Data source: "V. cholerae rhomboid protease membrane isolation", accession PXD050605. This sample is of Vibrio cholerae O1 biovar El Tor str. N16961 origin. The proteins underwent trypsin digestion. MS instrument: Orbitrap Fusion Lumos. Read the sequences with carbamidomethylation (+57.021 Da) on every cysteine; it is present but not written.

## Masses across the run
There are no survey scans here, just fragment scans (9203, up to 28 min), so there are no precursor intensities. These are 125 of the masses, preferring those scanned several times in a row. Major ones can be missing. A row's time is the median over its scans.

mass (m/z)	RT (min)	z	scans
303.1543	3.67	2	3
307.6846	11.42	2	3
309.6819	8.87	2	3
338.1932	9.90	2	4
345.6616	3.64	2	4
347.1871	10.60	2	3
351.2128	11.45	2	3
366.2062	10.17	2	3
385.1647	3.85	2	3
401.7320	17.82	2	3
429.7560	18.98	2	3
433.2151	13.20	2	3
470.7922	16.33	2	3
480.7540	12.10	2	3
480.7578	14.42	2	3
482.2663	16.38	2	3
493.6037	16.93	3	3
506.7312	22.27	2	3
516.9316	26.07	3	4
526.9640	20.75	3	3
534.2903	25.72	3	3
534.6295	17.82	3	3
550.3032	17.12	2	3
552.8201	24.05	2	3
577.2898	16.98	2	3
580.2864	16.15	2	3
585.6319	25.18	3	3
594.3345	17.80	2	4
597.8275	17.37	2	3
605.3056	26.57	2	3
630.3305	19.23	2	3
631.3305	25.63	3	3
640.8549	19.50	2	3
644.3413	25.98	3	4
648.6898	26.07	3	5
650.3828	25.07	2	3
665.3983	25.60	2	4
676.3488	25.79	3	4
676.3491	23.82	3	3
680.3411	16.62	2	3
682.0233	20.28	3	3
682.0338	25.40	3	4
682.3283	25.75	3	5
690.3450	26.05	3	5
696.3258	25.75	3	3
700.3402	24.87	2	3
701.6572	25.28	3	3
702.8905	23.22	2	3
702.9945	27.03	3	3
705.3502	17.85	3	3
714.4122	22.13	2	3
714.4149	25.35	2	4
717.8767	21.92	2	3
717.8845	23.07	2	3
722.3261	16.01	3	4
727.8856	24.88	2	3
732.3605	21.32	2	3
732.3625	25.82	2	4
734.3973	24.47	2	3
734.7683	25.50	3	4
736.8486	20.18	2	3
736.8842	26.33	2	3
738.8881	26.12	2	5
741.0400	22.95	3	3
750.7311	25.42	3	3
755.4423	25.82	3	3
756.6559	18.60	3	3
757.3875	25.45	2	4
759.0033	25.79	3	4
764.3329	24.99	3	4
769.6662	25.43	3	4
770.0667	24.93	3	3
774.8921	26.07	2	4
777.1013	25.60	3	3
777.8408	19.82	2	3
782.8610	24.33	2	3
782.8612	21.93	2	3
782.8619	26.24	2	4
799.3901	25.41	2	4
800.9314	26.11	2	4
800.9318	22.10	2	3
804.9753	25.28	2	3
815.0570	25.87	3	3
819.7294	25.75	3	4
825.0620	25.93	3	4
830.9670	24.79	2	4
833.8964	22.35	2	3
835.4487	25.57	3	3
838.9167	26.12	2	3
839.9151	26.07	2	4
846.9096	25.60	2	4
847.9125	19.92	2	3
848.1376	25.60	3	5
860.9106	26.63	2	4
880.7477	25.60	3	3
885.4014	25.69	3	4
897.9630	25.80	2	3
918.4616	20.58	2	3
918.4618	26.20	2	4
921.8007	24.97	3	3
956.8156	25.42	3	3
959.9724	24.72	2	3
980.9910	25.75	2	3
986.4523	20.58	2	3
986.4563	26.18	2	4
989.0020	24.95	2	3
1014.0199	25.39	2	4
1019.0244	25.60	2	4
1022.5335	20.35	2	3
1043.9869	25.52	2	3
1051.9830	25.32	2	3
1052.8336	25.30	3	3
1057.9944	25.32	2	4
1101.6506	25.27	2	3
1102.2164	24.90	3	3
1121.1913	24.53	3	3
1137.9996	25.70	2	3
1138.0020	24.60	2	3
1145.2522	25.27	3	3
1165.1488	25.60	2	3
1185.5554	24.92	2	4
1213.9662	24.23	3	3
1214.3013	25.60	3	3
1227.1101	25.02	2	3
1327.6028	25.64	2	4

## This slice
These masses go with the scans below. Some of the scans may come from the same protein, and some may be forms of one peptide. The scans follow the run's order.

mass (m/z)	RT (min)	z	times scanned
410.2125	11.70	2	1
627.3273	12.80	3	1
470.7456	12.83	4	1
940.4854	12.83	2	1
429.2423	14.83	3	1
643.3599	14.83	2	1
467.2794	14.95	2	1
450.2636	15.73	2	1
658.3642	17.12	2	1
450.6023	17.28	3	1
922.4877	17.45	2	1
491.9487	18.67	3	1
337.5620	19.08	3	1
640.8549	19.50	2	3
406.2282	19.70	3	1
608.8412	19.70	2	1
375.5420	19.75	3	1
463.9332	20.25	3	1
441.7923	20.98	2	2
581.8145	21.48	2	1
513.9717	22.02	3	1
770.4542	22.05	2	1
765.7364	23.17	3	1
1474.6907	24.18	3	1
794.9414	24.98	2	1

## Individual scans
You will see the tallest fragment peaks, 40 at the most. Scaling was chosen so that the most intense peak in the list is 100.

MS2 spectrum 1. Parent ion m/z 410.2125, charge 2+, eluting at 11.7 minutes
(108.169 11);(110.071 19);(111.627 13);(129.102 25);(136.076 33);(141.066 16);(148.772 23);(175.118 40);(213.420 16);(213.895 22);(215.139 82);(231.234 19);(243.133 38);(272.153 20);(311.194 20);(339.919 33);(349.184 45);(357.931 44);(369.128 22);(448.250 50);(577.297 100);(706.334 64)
Putative peptide: LEEVSSR, 0.99
Annotation: [(175.118, "y1"), (349.184, "y3"), (448.250, "y4"), (577.297, "y5"), (706.334, "y6"), (243.133, "b2"), (215.139, "a2")]

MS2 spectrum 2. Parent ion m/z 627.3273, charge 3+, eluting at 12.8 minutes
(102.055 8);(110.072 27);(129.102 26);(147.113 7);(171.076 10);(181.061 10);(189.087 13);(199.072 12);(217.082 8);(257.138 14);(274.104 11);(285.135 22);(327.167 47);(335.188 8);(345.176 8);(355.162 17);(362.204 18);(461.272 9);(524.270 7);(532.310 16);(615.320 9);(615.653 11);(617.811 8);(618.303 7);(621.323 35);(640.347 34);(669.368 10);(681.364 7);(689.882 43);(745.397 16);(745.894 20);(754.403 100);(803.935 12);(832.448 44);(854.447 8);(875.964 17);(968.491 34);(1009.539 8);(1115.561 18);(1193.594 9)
Putative peptide: ESGVEVNRPTAAHAVSQK, 0.99
Annotation: [(147.113, "y1"), (362.204, "y3"), (461.272, "y4"), (532.310, "y5"), (669.368, "y6"), (335.188, "y6++"), (1009.539, "y10"), (640.347, "y12++"), (689.882, "y13++"), (754.403, "y14++"), (803.935, "y15++"), (832.448, "y16++"), (875.964, "y17++"), (217.082, "b2"), (274.104, "b3"), (129.102, "y1-H2O"), (345.176, "y3-NH3"), (681.364, "y13-NH3++"), (745.397, "y14-H2O++"), (745.894, "y14-NH3++"), (199.072, "b2-H2O"), (355.162, "b4-H2O"), (1193.594, "b12-H2O"), (102.055, "a1"), (189.087, "a2"), (621.323, "precursor-H2O+++"), (110.072, "imm. H")]

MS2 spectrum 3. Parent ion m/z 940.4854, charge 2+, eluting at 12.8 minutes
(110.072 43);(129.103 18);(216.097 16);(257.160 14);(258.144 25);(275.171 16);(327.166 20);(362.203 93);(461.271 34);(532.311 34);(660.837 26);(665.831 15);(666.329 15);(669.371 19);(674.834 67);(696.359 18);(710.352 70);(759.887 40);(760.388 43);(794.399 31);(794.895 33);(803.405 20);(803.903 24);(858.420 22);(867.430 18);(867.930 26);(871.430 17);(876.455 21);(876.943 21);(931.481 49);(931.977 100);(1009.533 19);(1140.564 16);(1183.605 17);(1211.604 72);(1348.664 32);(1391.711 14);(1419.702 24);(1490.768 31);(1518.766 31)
The same neutral mass as scan 2, at another charge and at about the same time. The peaks in common include scan 2's y3, y4, y5, y6 and y10.
Putative peptide: ESGVEVNRPTAAHAVSQK, 0.90
Annotation: [(275.171, "y2"), (362.203, "y3"), (461.271, "y4"), (532.311, "y5"), (669.371, "y6"), (1009.533, "y10"), (871.430, "b8"), (1140.564, "b11"), (1211.604, "b12"), (1348.664, "b13"), (674.834, "b13++"), (1419.702, "b14"), (710.352, "b14++"), (1518.766, "b15"), (759.887, "b15++"), (803.405, "b16++"), (867.430, "b17++"), (129.103, "y1-H2O"), (257.160, "y2-H2O"), (258.144, "y2-NH3"), (1490.768, "y14-NH3"), (665.831, "b13-H2O++"), (666.329, "b13-NH3++"), (794.399, "b16-H2O++"), (794.895, "b16-NH3++"), (858.420, "b17-H2O++"), (1183.605, "a12"), (1391.711, "a14"), (931.481, "precursor-H2O++"), (931.977, "precursor-NH3++"), (216.097, "internal SQ"), (110.072, "imm. H"), (760.388, "b15++ iso1"), (803.903, "b16++ iso1"), (867.930, "b17++ iso1")]

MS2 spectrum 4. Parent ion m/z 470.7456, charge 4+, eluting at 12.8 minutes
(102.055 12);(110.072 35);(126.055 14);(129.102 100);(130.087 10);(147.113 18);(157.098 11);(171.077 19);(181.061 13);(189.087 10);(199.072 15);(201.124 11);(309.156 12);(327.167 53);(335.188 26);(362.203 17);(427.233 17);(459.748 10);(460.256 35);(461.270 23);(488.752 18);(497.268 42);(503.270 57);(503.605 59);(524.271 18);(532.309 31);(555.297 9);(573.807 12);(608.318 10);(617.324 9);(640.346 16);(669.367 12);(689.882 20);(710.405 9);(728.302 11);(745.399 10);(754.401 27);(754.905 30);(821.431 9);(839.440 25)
The same neutral mass as scan 3, in a different charge state and at about the same time. Recurring here: that scan's y3, y4, y5 and y6.
Putative peptide: ESGVEVNRPTAAHAVSQK, 0.99
Annotation: [(147.113, "y1"), (362.203, "y3"), (461.270, "y4"), (532.309, "y5"), (669.367, "y6"), (335.188, "y6++"), (640.346, "y12++"), (427.233, "y12+++"), (689.882, "y13++"), (460.256, "y13+++"), (754.401, "y14++"), (503.270, "y14+++"), (555.297, "y16+++"), (129.102, "y1-H2O"), (130.087, "y1-NH3"), (745.399, "y14-H2O++"), (199.072, "b2-H2O"), (102.055, "a1"), (189.087, "a2"), (157.098, "internal GV"), (110.072, "imm. H"), (503.605, "y14+++ iso1"), (754.905, "y14++ iso1")]

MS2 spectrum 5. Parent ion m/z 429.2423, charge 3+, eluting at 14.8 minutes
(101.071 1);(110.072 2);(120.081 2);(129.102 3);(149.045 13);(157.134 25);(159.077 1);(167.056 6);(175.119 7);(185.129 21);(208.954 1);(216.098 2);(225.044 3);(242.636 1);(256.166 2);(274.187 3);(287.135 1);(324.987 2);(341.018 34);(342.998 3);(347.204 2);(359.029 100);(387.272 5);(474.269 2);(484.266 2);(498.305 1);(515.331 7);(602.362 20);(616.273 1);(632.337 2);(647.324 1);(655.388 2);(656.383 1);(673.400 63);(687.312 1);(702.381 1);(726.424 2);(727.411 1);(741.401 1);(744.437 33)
Putative peptide: SEKPLVGTGIER, 0.90
Annotation: [(175.119, "y1"), (474.269, "y4"), (632.337, "y6"), (287.135, "y2-NH3"), (347.204, "b7-H2O++")]
Apparently also in the isolation window: LAASQIVR, 2+, precursor 429.26. Ions: b2 185.129, b3 256.166, y2 274.187, y3 387.272, y4 515.331, y5 602.362, y6 673.400, y7 744.437

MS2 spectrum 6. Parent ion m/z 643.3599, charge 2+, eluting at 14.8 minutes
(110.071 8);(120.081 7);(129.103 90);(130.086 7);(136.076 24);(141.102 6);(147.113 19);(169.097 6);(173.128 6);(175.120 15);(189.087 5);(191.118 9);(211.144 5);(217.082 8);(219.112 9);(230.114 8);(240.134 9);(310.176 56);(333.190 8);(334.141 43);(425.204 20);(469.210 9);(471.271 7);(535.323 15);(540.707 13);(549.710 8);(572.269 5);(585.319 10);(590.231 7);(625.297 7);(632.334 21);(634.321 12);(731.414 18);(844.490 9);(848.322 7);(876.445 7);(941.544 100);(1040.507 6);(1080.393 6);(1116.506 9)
Putative peptide: SEKPLVGTGIER, 0.99
Annotation: [(175.120, "y1"), (632.334, "y6"), (731.414, "y7"), (844.490, "y8"), (941.544, "y9"), (471.271, "y9++"), (535.323, "y10++"), (217.082, "b2"), (425.204, "b4-NH3"), (189.087, "a2")]

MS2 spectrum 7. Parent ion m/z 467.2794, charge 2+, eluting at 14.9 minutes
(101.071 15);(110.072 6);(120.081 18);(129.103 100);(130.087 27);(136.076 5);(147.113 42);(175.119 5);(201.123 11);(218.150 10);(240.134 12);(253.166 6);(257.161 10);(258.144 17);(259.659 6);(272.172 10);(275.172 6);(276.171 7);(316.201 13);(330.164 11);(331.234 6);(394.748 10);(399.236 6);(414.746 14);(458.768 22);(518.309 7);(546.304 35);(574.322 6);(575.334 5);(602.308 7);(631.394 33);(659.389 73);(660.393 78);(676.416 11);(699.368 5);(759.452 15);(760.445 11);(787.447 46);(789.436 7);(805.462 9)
Putative peptide: LREFLQK, 0.98
Annotation: [(147.113, "y1"), (275.172, "y2"), (399.236, "b3"), (546.304, "b4"), (659.389, "b5"), (787.447, "b6"), (129.103, "y1-H2O"), (130.087, "y1-NH3"), (257.161, "y2-H2O"), (258.144, "y2-NH3"), (253.166, "b2-NH3"), (518.309, "a4"), (631.394, "a5"), (759.452, "a6"), (458.768, "precursor-NH3++"), (101.071, "imm. Q"), (120.081, "imm. F")]

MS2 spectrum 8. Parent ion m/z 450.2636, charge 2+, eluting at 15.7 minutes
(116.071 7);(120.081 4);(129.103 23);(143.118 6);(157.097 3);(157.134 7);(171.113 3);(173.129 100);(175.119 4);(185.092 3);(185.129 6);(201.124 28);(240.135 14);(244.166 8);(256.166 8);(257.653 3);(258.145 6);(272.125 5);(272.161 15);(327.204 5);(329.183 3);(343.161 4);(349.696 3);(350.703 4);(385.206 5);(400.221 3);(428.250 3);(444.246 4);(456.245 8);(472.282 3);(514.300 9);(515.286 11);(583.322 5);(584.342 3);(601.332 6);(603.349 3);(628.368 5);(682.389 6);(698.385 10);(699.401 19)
Putative peptide: SIALAAEKP, 0.99
Annotation: [(116.071, "y1"), (244.166, "y2"), (444.246, "y4"), (515.286, "y5"), (258.145, "y5++"), (628.368, "y6"), (699.401, "y7"), (201.124, "b2"), (272.161, "b3"), (173.129, "a2"), (157.134, "internal IA-CO"), (185.129, "internal IA"), (256.166, "internal ALA"), (272.125, "internal AAE"), (327.204, "internal ALAA"), (329.183, "internal AEK"), (385.206, "internal LAAE"), (400.221, "internal AAEK")]

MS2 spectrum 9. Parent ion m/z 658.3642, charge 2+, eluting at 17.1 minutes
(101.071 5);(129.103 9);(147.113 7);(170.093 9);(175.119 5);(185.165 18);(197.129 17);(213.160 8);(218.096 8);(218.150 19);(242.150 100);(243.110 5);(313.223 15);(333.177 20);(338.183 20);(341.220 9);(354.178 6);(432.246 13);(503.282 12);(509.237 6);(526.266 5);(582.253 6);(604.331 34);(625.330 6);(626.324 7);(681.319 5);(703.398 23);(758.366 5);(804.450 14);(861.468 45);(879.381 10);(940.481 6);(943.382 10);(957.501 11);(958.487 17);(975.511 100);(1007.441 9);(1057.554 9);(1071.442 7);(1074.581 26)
Putative peptide: GALVNGTVTAVDAK, 0.99
Annotation: [(147.113, "y1"), (218.150, "y2"), (333.177, "y3"), (432.246, "y4"), (503.282, "y5"), (604.331, "y6"), (703.398, "y7"), (804.450, "y8"), (861.468, "y9"), (975.511, "y10"), (1074.581, "y11"), (242.150, "b3"), (341.220, "b4"), (129.103, "y1-H2O"), (957.501, "y10-H2O"), (958.487, "y10-NH3"), (1057.554, "y11-NH3"), (101.071, "a2"), (313.223, "a4"), (185.165, "internal LV-CO"), (213.160, "internal LV")]
Apparently also in the isolation window: NMQDM[+15.9949]VEDYR, 2+, precursor 658.77. Ions: y1 175.119, y2 338.183, y4 582.253, y5 681.319, y7 943.382, y8 1071.442

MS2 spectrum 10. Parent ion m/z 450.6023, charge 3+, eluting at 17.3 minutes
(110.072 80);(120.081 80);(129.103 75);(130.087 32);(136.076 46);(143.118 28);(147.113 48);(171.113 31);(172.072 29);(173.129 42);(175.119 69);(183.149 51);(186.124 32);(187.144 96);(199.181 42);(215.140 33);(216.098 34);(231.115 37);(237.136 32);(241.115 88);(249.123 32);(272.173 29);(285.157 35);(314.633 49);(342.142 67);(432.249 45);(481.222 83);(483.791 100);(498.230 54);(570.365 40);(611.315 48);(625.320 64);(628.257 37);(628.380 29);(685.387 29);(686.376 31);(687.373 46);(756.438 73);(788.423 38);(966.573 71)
Putative peptide: LGNVPIQDIKPR, 0.99
Annotation: [(175.119, "y1"), (272.173, "y2"), (628.380, "y5"), (756.438, "y6"), (966.573, "y8"), (483.791, "y8++"), (171.113, "b2"), (285.157, "b3"), (143.118, "a2")]

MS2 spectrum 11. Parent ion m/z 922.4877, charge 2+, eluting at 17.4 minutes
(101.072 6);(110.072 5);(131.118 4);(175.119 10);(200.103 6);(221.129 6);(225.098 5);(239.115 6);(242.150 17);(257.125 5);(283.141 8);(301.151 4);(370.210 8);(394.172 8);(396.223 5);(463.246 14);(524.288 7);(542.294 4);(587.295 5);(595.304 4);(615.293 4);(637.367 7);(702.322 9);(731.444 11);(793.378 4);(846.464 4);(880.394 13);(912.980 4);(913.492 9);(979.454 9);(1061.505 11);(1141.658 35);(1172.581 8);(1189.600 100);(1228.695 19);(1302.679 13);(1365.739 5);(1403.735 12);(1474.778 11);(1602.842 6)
Putative peptide: LQQATLPIVSNTDCRK, 0.99
Annotation: [(463.246, "y3"), (880.394, "y7"), (979.454, "y8"), (1189.600, "y10"), (595.304, "y10++"), (1302.679, "y11"), (1403.735, "y12"), (1474.778, "y13"), (1602.842, "y14"), (242.150, "b2"), (370.210, "b3"), (542.294, "b5"), (1172.581, "y10-NH3"), (524.288, "b5-H2O"), (637.367, "b6-H2O"), (913.492, "precursor-H2O++"), (200.103, "internal QA"), (257.125, "internal QQ"), (283.141, "internal QAT-H2O"), (301.151, "internal QAT"), (101.072, "imm. Q")]

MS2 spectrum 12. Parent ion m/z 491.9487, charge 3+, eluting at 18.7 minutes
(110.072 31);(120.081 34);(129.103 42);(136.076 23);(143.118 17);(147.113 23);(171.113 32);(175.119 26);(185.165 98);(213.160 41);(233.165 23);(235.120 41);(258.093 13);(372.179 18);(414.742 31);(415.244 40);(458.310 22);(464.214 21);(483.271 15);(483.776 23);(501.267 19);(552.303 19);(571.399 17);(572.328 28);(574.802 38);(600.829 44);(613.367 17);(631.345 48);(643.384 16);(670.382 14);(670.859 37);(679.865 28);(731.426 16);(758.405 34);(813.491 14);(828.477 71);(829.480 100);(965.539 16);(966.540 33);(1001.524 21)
Putative peptide: LVIFDKDAPAGTVK, 0.90
Annotation: [(147.113, "y1"), (643.384, "y7"), (758.405, "y8"), (1001.524, "y10"), (501.267, "y10++"), (574.802, "y11++"), (631.345, "y12++"), (213.160, "b2"), (129.103, "y1-H2O"), (185.165, "a2"), (120.081, "imm. F")]
Apparently also in the isolation window: LGTPHHPCLAVLR, 3+, precursor 490.94. Ions: b2 171.113, y1 175.119, y4 458.310, y6 731.426, y7 828.477, y8 965.539

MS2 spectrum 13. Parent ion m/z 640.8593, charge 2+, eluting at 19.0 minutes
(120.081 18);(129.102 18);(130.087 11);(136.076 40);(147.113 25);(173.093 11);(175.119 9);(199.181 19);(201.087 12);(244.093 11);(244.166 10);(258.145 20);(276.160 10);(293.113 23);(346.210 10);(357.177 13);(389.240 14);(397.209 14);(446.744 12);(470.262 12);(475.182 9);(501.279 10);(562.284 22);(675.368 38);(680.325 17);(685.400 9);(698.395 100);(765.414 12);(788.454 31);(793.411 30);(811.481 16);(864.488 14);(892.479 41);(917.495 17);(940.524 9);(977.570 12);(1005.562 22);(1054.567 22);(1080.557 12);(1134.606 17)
Putative peptide: RHEAWIVLEK, 0.99
Annotation: [(147.113, "y1"), (389.240, "y3"), (680.325, "b5"), (793.411, "b6"), (397.209, "b6++"), (892.479, "b7"), (446.744, "b7++"), (1005.562, "b8"), (1134.606, "b9"), (129.102, "y1-H2O"), (130.087, "y1-NH3"), (258.145, "y2-H2O"), (765.414, "a6"), (864.488, "a7"), (977.570, "a8")]
Apparently also in the isolation window: LLNELPQAGVAR, 2+, precursor 640.87. Ions: y1 175.119, b4 470.262, y7 698.395, y8 811.481, y9 940.524, y10 1054.567

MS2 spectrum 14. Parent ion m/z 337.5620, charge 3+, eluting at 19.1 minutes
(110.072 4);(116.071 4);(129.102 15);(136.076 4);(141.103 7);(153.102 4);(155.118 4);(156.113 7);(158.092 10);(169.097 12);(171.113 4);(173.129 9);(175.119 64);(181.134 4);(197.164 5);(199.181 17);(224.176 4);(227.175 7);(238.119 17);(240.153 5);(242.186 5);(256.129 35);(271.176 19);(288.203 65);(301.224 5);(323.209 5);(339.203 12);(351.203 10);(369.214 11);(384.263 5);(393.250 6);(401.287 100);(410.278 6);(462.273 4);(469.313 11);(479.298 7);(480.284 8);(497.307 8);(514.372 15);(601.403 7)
Putative peptide: KLPASIILR, 0.99
Annotation: [(175.119, "y1"), (288.203, "y2"), (401.287, "y3"), (514.372, "y4"), (601.403, "y5"), (242.186, "b2"), (410.278, "b4"), (497.307, "b5"), (158.092, "y1-NH3"), (271.176, "y2-NH3"), (384.263, "y3-NH3"), (224.176, "b2-H2O"), (393.250, "b4-NH3"), (479.298, "b5-H2O"), (480.284, "b5-NH3"), (240.153, "b5-H2O++"), (469.313, "a5"), (141.103, "internal PA-CO"), (169.097, "internal PA"), (199.181, "internal II-CO"), (227.175, "internal II"), (238.119, "internal PAS-H2O"), (256.129, "internal PAS"), (369.214, "internal LPAS")]

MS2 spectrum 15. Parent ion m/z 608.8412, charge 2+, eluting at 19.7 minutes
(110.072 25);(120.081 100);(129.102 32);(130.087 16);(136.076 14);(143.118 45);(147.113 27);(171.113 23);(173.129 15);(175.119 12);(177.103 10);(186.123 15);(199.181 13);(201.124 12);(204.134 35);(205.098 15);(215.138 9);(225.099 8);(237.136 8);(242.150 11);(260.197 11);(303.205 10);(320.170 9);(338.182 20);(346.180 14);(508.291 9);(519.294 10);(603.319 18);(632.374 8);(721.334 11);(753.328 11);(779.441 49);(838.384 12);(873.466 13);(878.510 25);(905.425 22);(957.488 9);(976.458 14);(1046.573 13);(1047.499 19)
Putative peptide: GIGDKINQMIK, 0.90
Annotation: [(147.113, "y1"), (260.197, "y2"), (519.294, "y4"), (1046.573, "y9"), (171.113, "b2"), (957.488, "b9"), (129.102, "y1-H2O"), (130.087, "y1-NH3"), (143.118, "a2")]
Apparently also in the isolation window: ISHVFLSISGR, 2+, precursor 608.35. Ions: y1 175.119, b2 201.124, b3 338.182, y6 632.374, y7 779.441, y8 878.510

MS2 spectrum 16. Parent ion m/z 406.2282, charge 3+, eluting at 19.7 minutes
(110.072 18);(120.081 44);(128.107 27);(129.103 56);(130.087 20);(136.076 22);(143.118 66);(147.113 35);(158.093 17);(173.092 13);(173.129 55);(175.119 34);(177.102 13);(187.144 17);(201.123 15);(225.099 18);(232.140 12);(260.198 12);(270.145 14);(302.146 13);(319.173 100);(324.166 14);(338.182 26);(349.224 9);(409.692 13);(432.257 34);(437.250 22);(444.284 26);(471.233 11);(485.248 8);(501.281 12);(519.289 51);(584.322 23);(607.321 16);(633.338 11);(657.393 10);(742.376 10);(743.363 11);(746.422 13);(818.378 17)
The same neutral mass as scan 15, at another charge and at about the same time. Recurring here: that scan's y1, y2 and y4.
Putative peptide: GIGDKINQMIK, 0.99
Annotation: [(147.113, "y1"), (260.198, "y2"), (519.289, "y4"), (633.338, "y5"), (746.422, "y6"), (129.103, "y1-H2O"), (130.087, "y1-NH3"), (501.281, "y4-H2O"), (143.118, "a2")]
Apparently also in the isolation window: ISHVFLSISGR, 3+, precursor 405.90. Ions: y1 175.119, b2 201.123, y2 232.140, y3 319.173, b3 338.182, y4 432.257, b4 437.250, b5 584.322

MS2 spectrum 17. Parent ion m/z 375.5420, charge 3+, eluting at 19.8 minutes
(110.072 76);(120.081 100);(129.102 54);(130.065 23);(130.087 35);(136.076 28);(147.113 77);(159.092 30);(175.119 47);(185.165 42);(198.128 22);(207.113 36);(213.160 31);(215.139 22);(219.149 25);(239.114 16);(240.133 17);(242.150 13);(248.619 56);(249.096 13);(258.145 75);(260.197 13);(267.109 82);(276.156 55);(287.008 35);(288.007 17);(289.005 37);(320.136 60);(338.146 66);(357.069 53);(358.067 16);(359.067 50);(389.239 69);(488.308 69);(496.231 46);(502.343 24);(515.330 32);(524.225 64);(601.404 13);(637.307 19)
Against scan 13, the neutral mass is about 156.10 Da lighter. Shared peaks include scan 13's y1 and y3. Moved by the same mass: that scan's b5 to 524.225 (b4 here), b6 to 637.307 (b5 here).
Putative peptide: HEAWIVLEK, 0.99
Annotation: [(147.113, "y1"), (276.156, "y2"), (389.239, "y3"), (488.308, "y4"), (267.109, "b2"), (338.146, "b3"), (524.225, "b4"), (637.307, "b5"), (129.102, "y1-H2O"), (130.087, "y1-NH3"), (258.145, "y2-H2O"), (249.096, "b2-H2O"), (320.136, "b3-H2O"), (239.114, "a2"), (496.231, "a4"), (185.165, "internal IV-CO"), (213.160, "internal IV"), (110.072, "imm. H"), (159.092, "imm. W")]

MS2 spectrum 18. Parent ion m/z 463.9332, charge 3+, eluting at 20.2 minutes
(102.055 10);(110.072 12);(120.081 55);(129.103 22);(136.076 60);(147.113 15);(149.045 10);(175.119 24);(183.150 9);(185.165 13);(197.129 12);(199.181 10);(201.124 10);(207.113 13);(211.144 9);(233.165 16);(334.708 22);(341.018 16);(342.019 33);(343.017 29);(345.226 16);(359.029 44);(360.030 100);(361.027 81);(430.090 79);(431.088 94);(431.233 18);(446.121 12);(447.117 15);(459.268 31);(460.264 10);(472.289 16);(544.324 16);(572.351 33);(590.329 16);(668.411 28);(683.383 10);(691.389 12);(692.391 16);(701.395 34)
Putative peptide: VKGGFTVELNGIR, 0.99
Annotation: [(175.119, "y1"), (345.226, "y3"), (459.268, "y4"), (572.351, "y5"), (701.395, "y6"), (590.329, "b6"), (683.383, "y6-H2O"), (211.144, "b2-NH3"), (102.055, "imm. E"), (120.081, "imm. F")]

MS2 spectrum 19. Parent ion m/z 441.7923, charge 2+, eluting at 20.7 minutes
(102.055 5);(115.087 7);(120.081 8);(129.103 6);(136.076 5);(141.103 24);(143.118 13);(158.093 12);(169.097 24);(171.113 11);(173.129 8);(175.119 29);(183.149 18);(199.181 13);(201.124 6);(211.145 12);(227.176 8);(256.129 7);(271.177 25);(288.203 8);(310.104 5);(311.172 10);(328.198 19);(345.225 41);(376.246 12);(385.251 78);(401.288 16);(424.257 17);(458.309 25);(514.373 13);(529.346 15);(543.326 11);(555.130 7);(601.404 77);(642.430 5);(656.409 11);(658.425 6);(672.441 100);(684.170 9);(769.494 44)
Relative to scan 14, the neutral mass is about 128.09 Da lighter. Shared peaks include scan 14's y1, y2, y3, y4 and y5.
Putative peptide: LPASIILR, 0.99
Annotation: [(175.119, "y1"), (288.203, "y2"), (401.288, "y3"), (514.373, "y4"), (601.404, "y5"), (672.441, "y6"), (769.494, "y7"), (385.251, "y7++"), (211.145, "b2"), (158.093, "y1-NH3"), (271.177, "y2-NH3"), (376.246, "y7-H2O++"), (183.149, "a2"), (141.103, "internal PA-CO"), (169.097, "internal PA"), (173.129, "internal SI-CO"), (199.181, "internal II-CO"), (201.124, "internal SI"), (227.176, "internal II"), (256.129, "internal PAS")]

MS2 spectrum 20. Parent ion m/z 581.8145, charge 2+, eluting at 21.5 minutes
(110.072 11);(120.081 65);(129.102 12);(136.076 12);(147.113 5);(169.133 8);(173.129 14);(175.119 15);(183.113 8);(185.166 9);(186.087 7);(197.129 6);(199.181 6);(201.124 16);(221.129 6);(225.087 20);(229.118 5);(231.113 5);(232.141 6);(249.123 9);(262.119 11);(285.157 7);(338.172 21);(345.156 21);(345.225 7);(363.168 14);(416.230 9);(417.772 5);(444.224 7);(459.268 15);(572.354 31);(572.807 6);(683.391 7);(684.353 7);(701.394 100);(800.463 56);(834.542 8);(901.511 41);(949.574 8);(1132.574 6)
Compared with scan 18, the neutral mass is about 227.16 Da lighter. The peaks in common include that scan's y1, y3, y4, y5 and y6. Moved by the same mass: scan 18's b6 to 363.168 (b4 here).
Putative peptide: GGFTVELNGIR, 0.99
Annotation: [(175.119, "y1"), (345.225, "y3"), (459.268, "y4"), (572.354, "y5"), (701.394, "y6"), (800.463, "y7"), (901.511, "y8"), (262.119, "b3"), (363.168, "b4"), (683.391, "y6-H2O"), (345.156, "b4-H2O"), (444.224, "b5-H2O"), (572.807, "precursor-H2O++"), (173.129, "internal TV-CO"), (183.113, "internal TV-H2O"), (201.124, "internal TV"), (221.129, "internal FT-CO"), (229.118, "internal VE"), (231.113, "internal FT-H2O"), (249.123, "internal FT"), (285.157, "internal LNG"), (120.081, "imm. F")]

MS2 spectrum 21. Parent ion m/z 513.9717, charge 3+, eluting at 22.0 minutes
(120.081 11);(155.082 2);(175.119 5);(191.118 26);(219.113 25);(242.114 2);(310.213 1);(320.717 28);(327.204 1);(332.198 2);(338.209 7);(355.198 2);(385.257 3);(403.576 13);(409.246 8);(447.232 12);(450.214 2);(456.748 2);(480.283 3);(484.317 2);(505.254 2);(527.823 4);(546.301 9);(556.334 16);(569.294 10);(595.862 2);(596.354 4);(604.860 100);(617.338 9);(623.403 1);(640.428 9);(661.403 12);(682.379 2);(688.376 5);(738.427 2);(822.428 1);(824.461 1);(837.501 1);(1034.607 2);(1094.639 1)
Putative peptide: AFLPGSLVDVRPIR, 0.99
Annotation: [(175.119, "y1"), (385.257, "y3"), (640.428, "y5"), (320.717, "y5++"), (527.823, "y9++"), (556.334, "y10++"), (604.860, "y11++"), (403.576, "y11+++"), (661.403, "y12++"), (219.113, "b2"), (332.198, "b3"), (623.403, "y5-NH3"), (738.427, "y6-NH3"), (837.501, "y7-NH3"), (1094.639, "y10-NH3"), (191.118, "a2"), (155.082, "internal PG"), (242.114, "internal PGS"), (355.198, "internal LPGS"), (569.294, "internal PGSLVD"), (120.081, "imm. F")]

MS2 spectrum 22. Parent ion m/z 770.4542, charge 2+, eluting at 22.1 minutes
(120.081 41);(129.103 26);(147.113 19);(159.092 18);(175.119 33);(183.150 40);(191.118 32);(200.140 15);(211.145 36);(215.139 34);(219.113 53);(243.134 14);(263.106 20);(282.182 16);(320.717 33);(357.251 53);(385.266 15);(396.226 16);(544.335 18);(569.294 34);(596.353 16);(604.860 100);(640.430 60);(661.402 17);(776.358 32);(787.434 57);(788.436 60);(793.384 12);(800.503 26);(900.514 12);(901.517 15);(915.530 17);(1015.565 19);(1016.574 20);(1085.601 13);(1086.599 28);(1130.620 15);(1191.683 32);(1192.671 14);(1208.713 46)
Same neutral mass as scan 21, in a different charge state and at about the same time. The peaks in common include scan 21's b2, y1, y5, y11++ and y12++.
Putative peptide: AFLPGSLVDVRPIR, 0.90
Annotation: [(175.119, "y1"), (640.430, "y5"), (1208.713, "y11"), (604.860, "y11++"), (661.402, "y12++"), (219.113, "b2"), (1191.683, "y11-NH3"), (596.353, "y11-NH3++"), (191.118, "a2"), (569.294, "internal PGSLVD"), (120.081, "imm. F")]

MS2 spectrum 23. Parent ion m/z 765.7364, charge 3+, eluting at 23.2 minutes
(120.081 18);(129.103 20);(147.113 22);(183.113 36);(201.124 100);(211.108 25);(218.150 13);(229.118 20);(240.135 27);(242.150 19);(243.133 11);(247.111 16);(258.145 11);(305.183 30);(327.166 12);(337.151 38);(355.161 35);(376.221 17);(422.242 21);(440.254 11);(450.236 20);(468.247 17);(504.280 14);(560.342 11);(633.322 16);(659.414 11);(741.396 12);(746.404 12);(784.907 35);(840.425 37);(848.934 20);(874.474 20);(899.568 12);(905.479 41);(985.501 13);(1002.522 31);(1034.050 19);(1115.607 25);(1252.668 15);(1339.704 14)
Putative peptide: EVGSILQSAASHIQQLEQASAK, 0.99
Annotation: [(147.113, "y1"), (218.150, "y2"), (305.183, "y3"), (376.221, "y4"), (504.280, "y5"), (633.322, "y6"), (746.404, "y7"), (874.474, "y8"), (1002.522, "y9"), (1115.607, "y10"), (1252.668, "y11"), (1339.704, "y12"), (741.396, "y14++"), (784.907, "y15++"), (848.934, "y16++"), (905.479, "y17++"), (1034.050, "y20++"), (229.118, "b2"), (129.103, "y1-H2O"), (985.501, "y9-NH3"), (840.425, "y16-NH3++"), (211.108, "b2-H2O"), (355.161, "b4-H2O"), (468.247, "b5-H2O"), (201.124, "a2"), (258.145, "a3"), (242.150, "internal LQ"), (243.133, "internal LE")]

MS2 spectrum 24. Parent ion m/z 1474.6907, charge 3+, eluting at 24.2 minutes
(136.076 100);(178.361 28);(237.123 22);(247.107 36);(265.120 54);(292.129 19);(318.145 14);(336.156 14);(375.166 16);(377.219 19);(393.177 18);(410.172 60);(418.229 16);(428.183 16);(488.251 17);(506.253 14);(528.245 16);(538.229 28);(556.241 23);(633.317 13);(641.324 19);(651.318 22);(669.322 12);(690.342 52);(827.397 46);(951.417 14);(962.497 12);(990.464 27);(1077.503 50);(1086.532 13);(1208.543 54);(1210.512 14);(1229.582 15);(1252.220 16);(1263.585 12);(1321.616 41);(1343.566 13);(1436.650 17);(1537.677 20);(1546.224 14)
Putative peptide: YTYAGIGGTYGEVTYGKNDGALGVITDFTDIMSYHGNTAAEK via the M+1 peak, 0.90
Annotation: [(418.229, "y4"), (633.317, "y6"), (690.342, "y7"), (827.397, "y8"), (990.464, "y9"), (1077.503, "y10"), (1208.543, "y11"), (1321.616, "y12"), (1436.650, "y13"), (1537.677, "y14"), (1263.585, "y24++"), (265.120, "b2"), (428.183, "b3"), (556.241, "b5"), (669.322, "b6"), (247.107, "b2-H2O"), (410.172, "b3-H2O"), (538.229, "b5-H2O"), (651.318, "b6-H2O"), (237.123, "a2"), (528.245, "a5"), (292.129, "internal YAG"), (318.145, "internal TYA-H2O"), (336.156, "internal TYA"), (393.177, "internal TYAG"), (136.076, "imm. Y")]

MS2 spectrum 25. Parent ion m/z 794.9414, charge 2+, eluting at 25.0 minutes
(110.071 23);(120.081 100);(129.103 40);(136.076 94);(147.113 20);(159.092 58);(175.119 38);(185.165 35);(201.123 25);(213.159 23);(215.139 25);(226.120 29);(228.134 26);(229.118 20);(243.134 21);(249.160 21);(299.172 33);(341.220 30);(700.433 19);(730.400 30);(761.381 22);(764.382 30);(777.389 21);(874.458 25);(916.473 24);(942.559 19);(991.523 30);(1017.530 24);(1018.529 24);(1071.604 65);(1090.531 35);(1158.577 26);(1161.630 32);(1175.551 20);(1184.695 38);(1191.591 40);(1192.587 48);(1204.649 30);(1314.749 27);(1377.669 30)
Putative peptide: SGLGLGLTIVESMVGR, 0.90
Annotation: [(175.119, "y1"), (777.389, "y7"), (991.523, "y9"), (1161.630, "y11")]

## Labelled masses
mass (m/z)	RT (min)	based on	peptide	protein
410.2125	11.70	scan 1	LEEVSSR	Methyl-accepting chemotaxis protein (Q9KQX9)
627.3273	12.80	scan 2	ESGVEVNRPTAAHAVSQK	exbD2
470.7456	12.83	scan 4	ESGVEVNRPTAAHAVSQK	exbD2
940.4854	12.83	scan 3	ESGVEVNRPTAAHAVSQK	exbD2
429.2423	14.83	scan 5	SEKPLVGTGIER	rpoB
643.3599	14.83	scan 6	SEKPLVGTGIER	rpoB
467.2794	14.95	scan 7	LREFLQK	rpoB
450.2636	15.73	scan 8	SIALAAEKP	exbD2
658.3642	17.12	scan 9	GALVNGTVTAVDAK	30S ribosomal protein S1 (Q9KQT3)
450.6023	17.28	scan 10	LGNVPIQDIKPR	Phage integrase (Q9KUK2)
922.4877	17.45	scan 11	LQQATLPIVSNTDCRK	Chymotrypsinogen B (P00767) of Bos taurus, a contaminant
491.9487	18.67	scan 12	LVIFDKDAPAGTVK	rpoB
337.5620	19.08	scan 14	KLPASIILR	rpoB
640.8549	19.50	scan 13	RHEAWIVLEK	30S ribosomal protein S1 (Q9KQT3)
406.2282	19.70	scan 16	GIGDKINQMIK	rpoB
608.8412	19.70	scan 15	GIGDKINQMIK	rpoB
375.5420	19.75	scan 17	HEAWIVLEK	30S ribosomal protein S1 (Q9KQT3)
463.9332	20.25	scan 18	VKGGFTVELNGIR	30S ribosomal protein S1 (Q9KQT3)
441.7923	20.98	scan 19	LPASIILR	rpoB
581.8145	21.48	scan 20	GGFTVELNGIR	30S ribosomal protein S1 (Q9KQT3)
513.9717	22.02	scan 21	AFLPGSLVDVRPIR	30S ribosomal protein S1 (Q9KQT3)
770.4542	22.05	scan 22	AFLPGSLVDVRPIR	30S ribosomal protein S1 (Q9KQT3)
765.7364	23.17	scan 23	EVGSILQSAASHIQQLEQASAK	Methyl-accepting chemotaxis protein (Q9KQX9)
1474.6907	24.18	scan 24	YTYAGIGGTYGEVTYGKNDGALGVITDFTDIMSYHGNTAAEK via the M+1 peak	-
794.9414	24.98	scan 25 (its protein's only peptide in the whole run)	SGLGLGLTIVESMVGR	vxrA (rests on one peptide)

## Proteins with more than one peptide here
- Scans 1 and 23: 2 peptides of Methyl-accepting chemotaxis protein (VC_1868, Q9KQX9). These scans cover residues 253-259 and 434-455 of its 626 residues.
- Scans 2, 3, 4 and 8: 2 peptides of Biopolymer transport protein exbD2 (exbD2, Q9ZHV9). These scans cover residues 40-57 and 126-134 of its 134 residues.
- Scans 5, 6, 7, 12, 14, 15, 16 and 19: 6 peptides of DNA-directed RNA polymerase subunit beta (rpoB, Q9KV30). These scans cover residues 102-115, 203-211, 695-706, 1123-1133 and 1141-1147 of its 1341 residues.
- Scans 9, 13, 17, 18, 20, 21 and 22: 6 peptides of 30S ribosomal protein S1 (VC_1915, Q9KQT3). These scans cover residues 91-100, 116-142 and 451-464 of its 556 residues.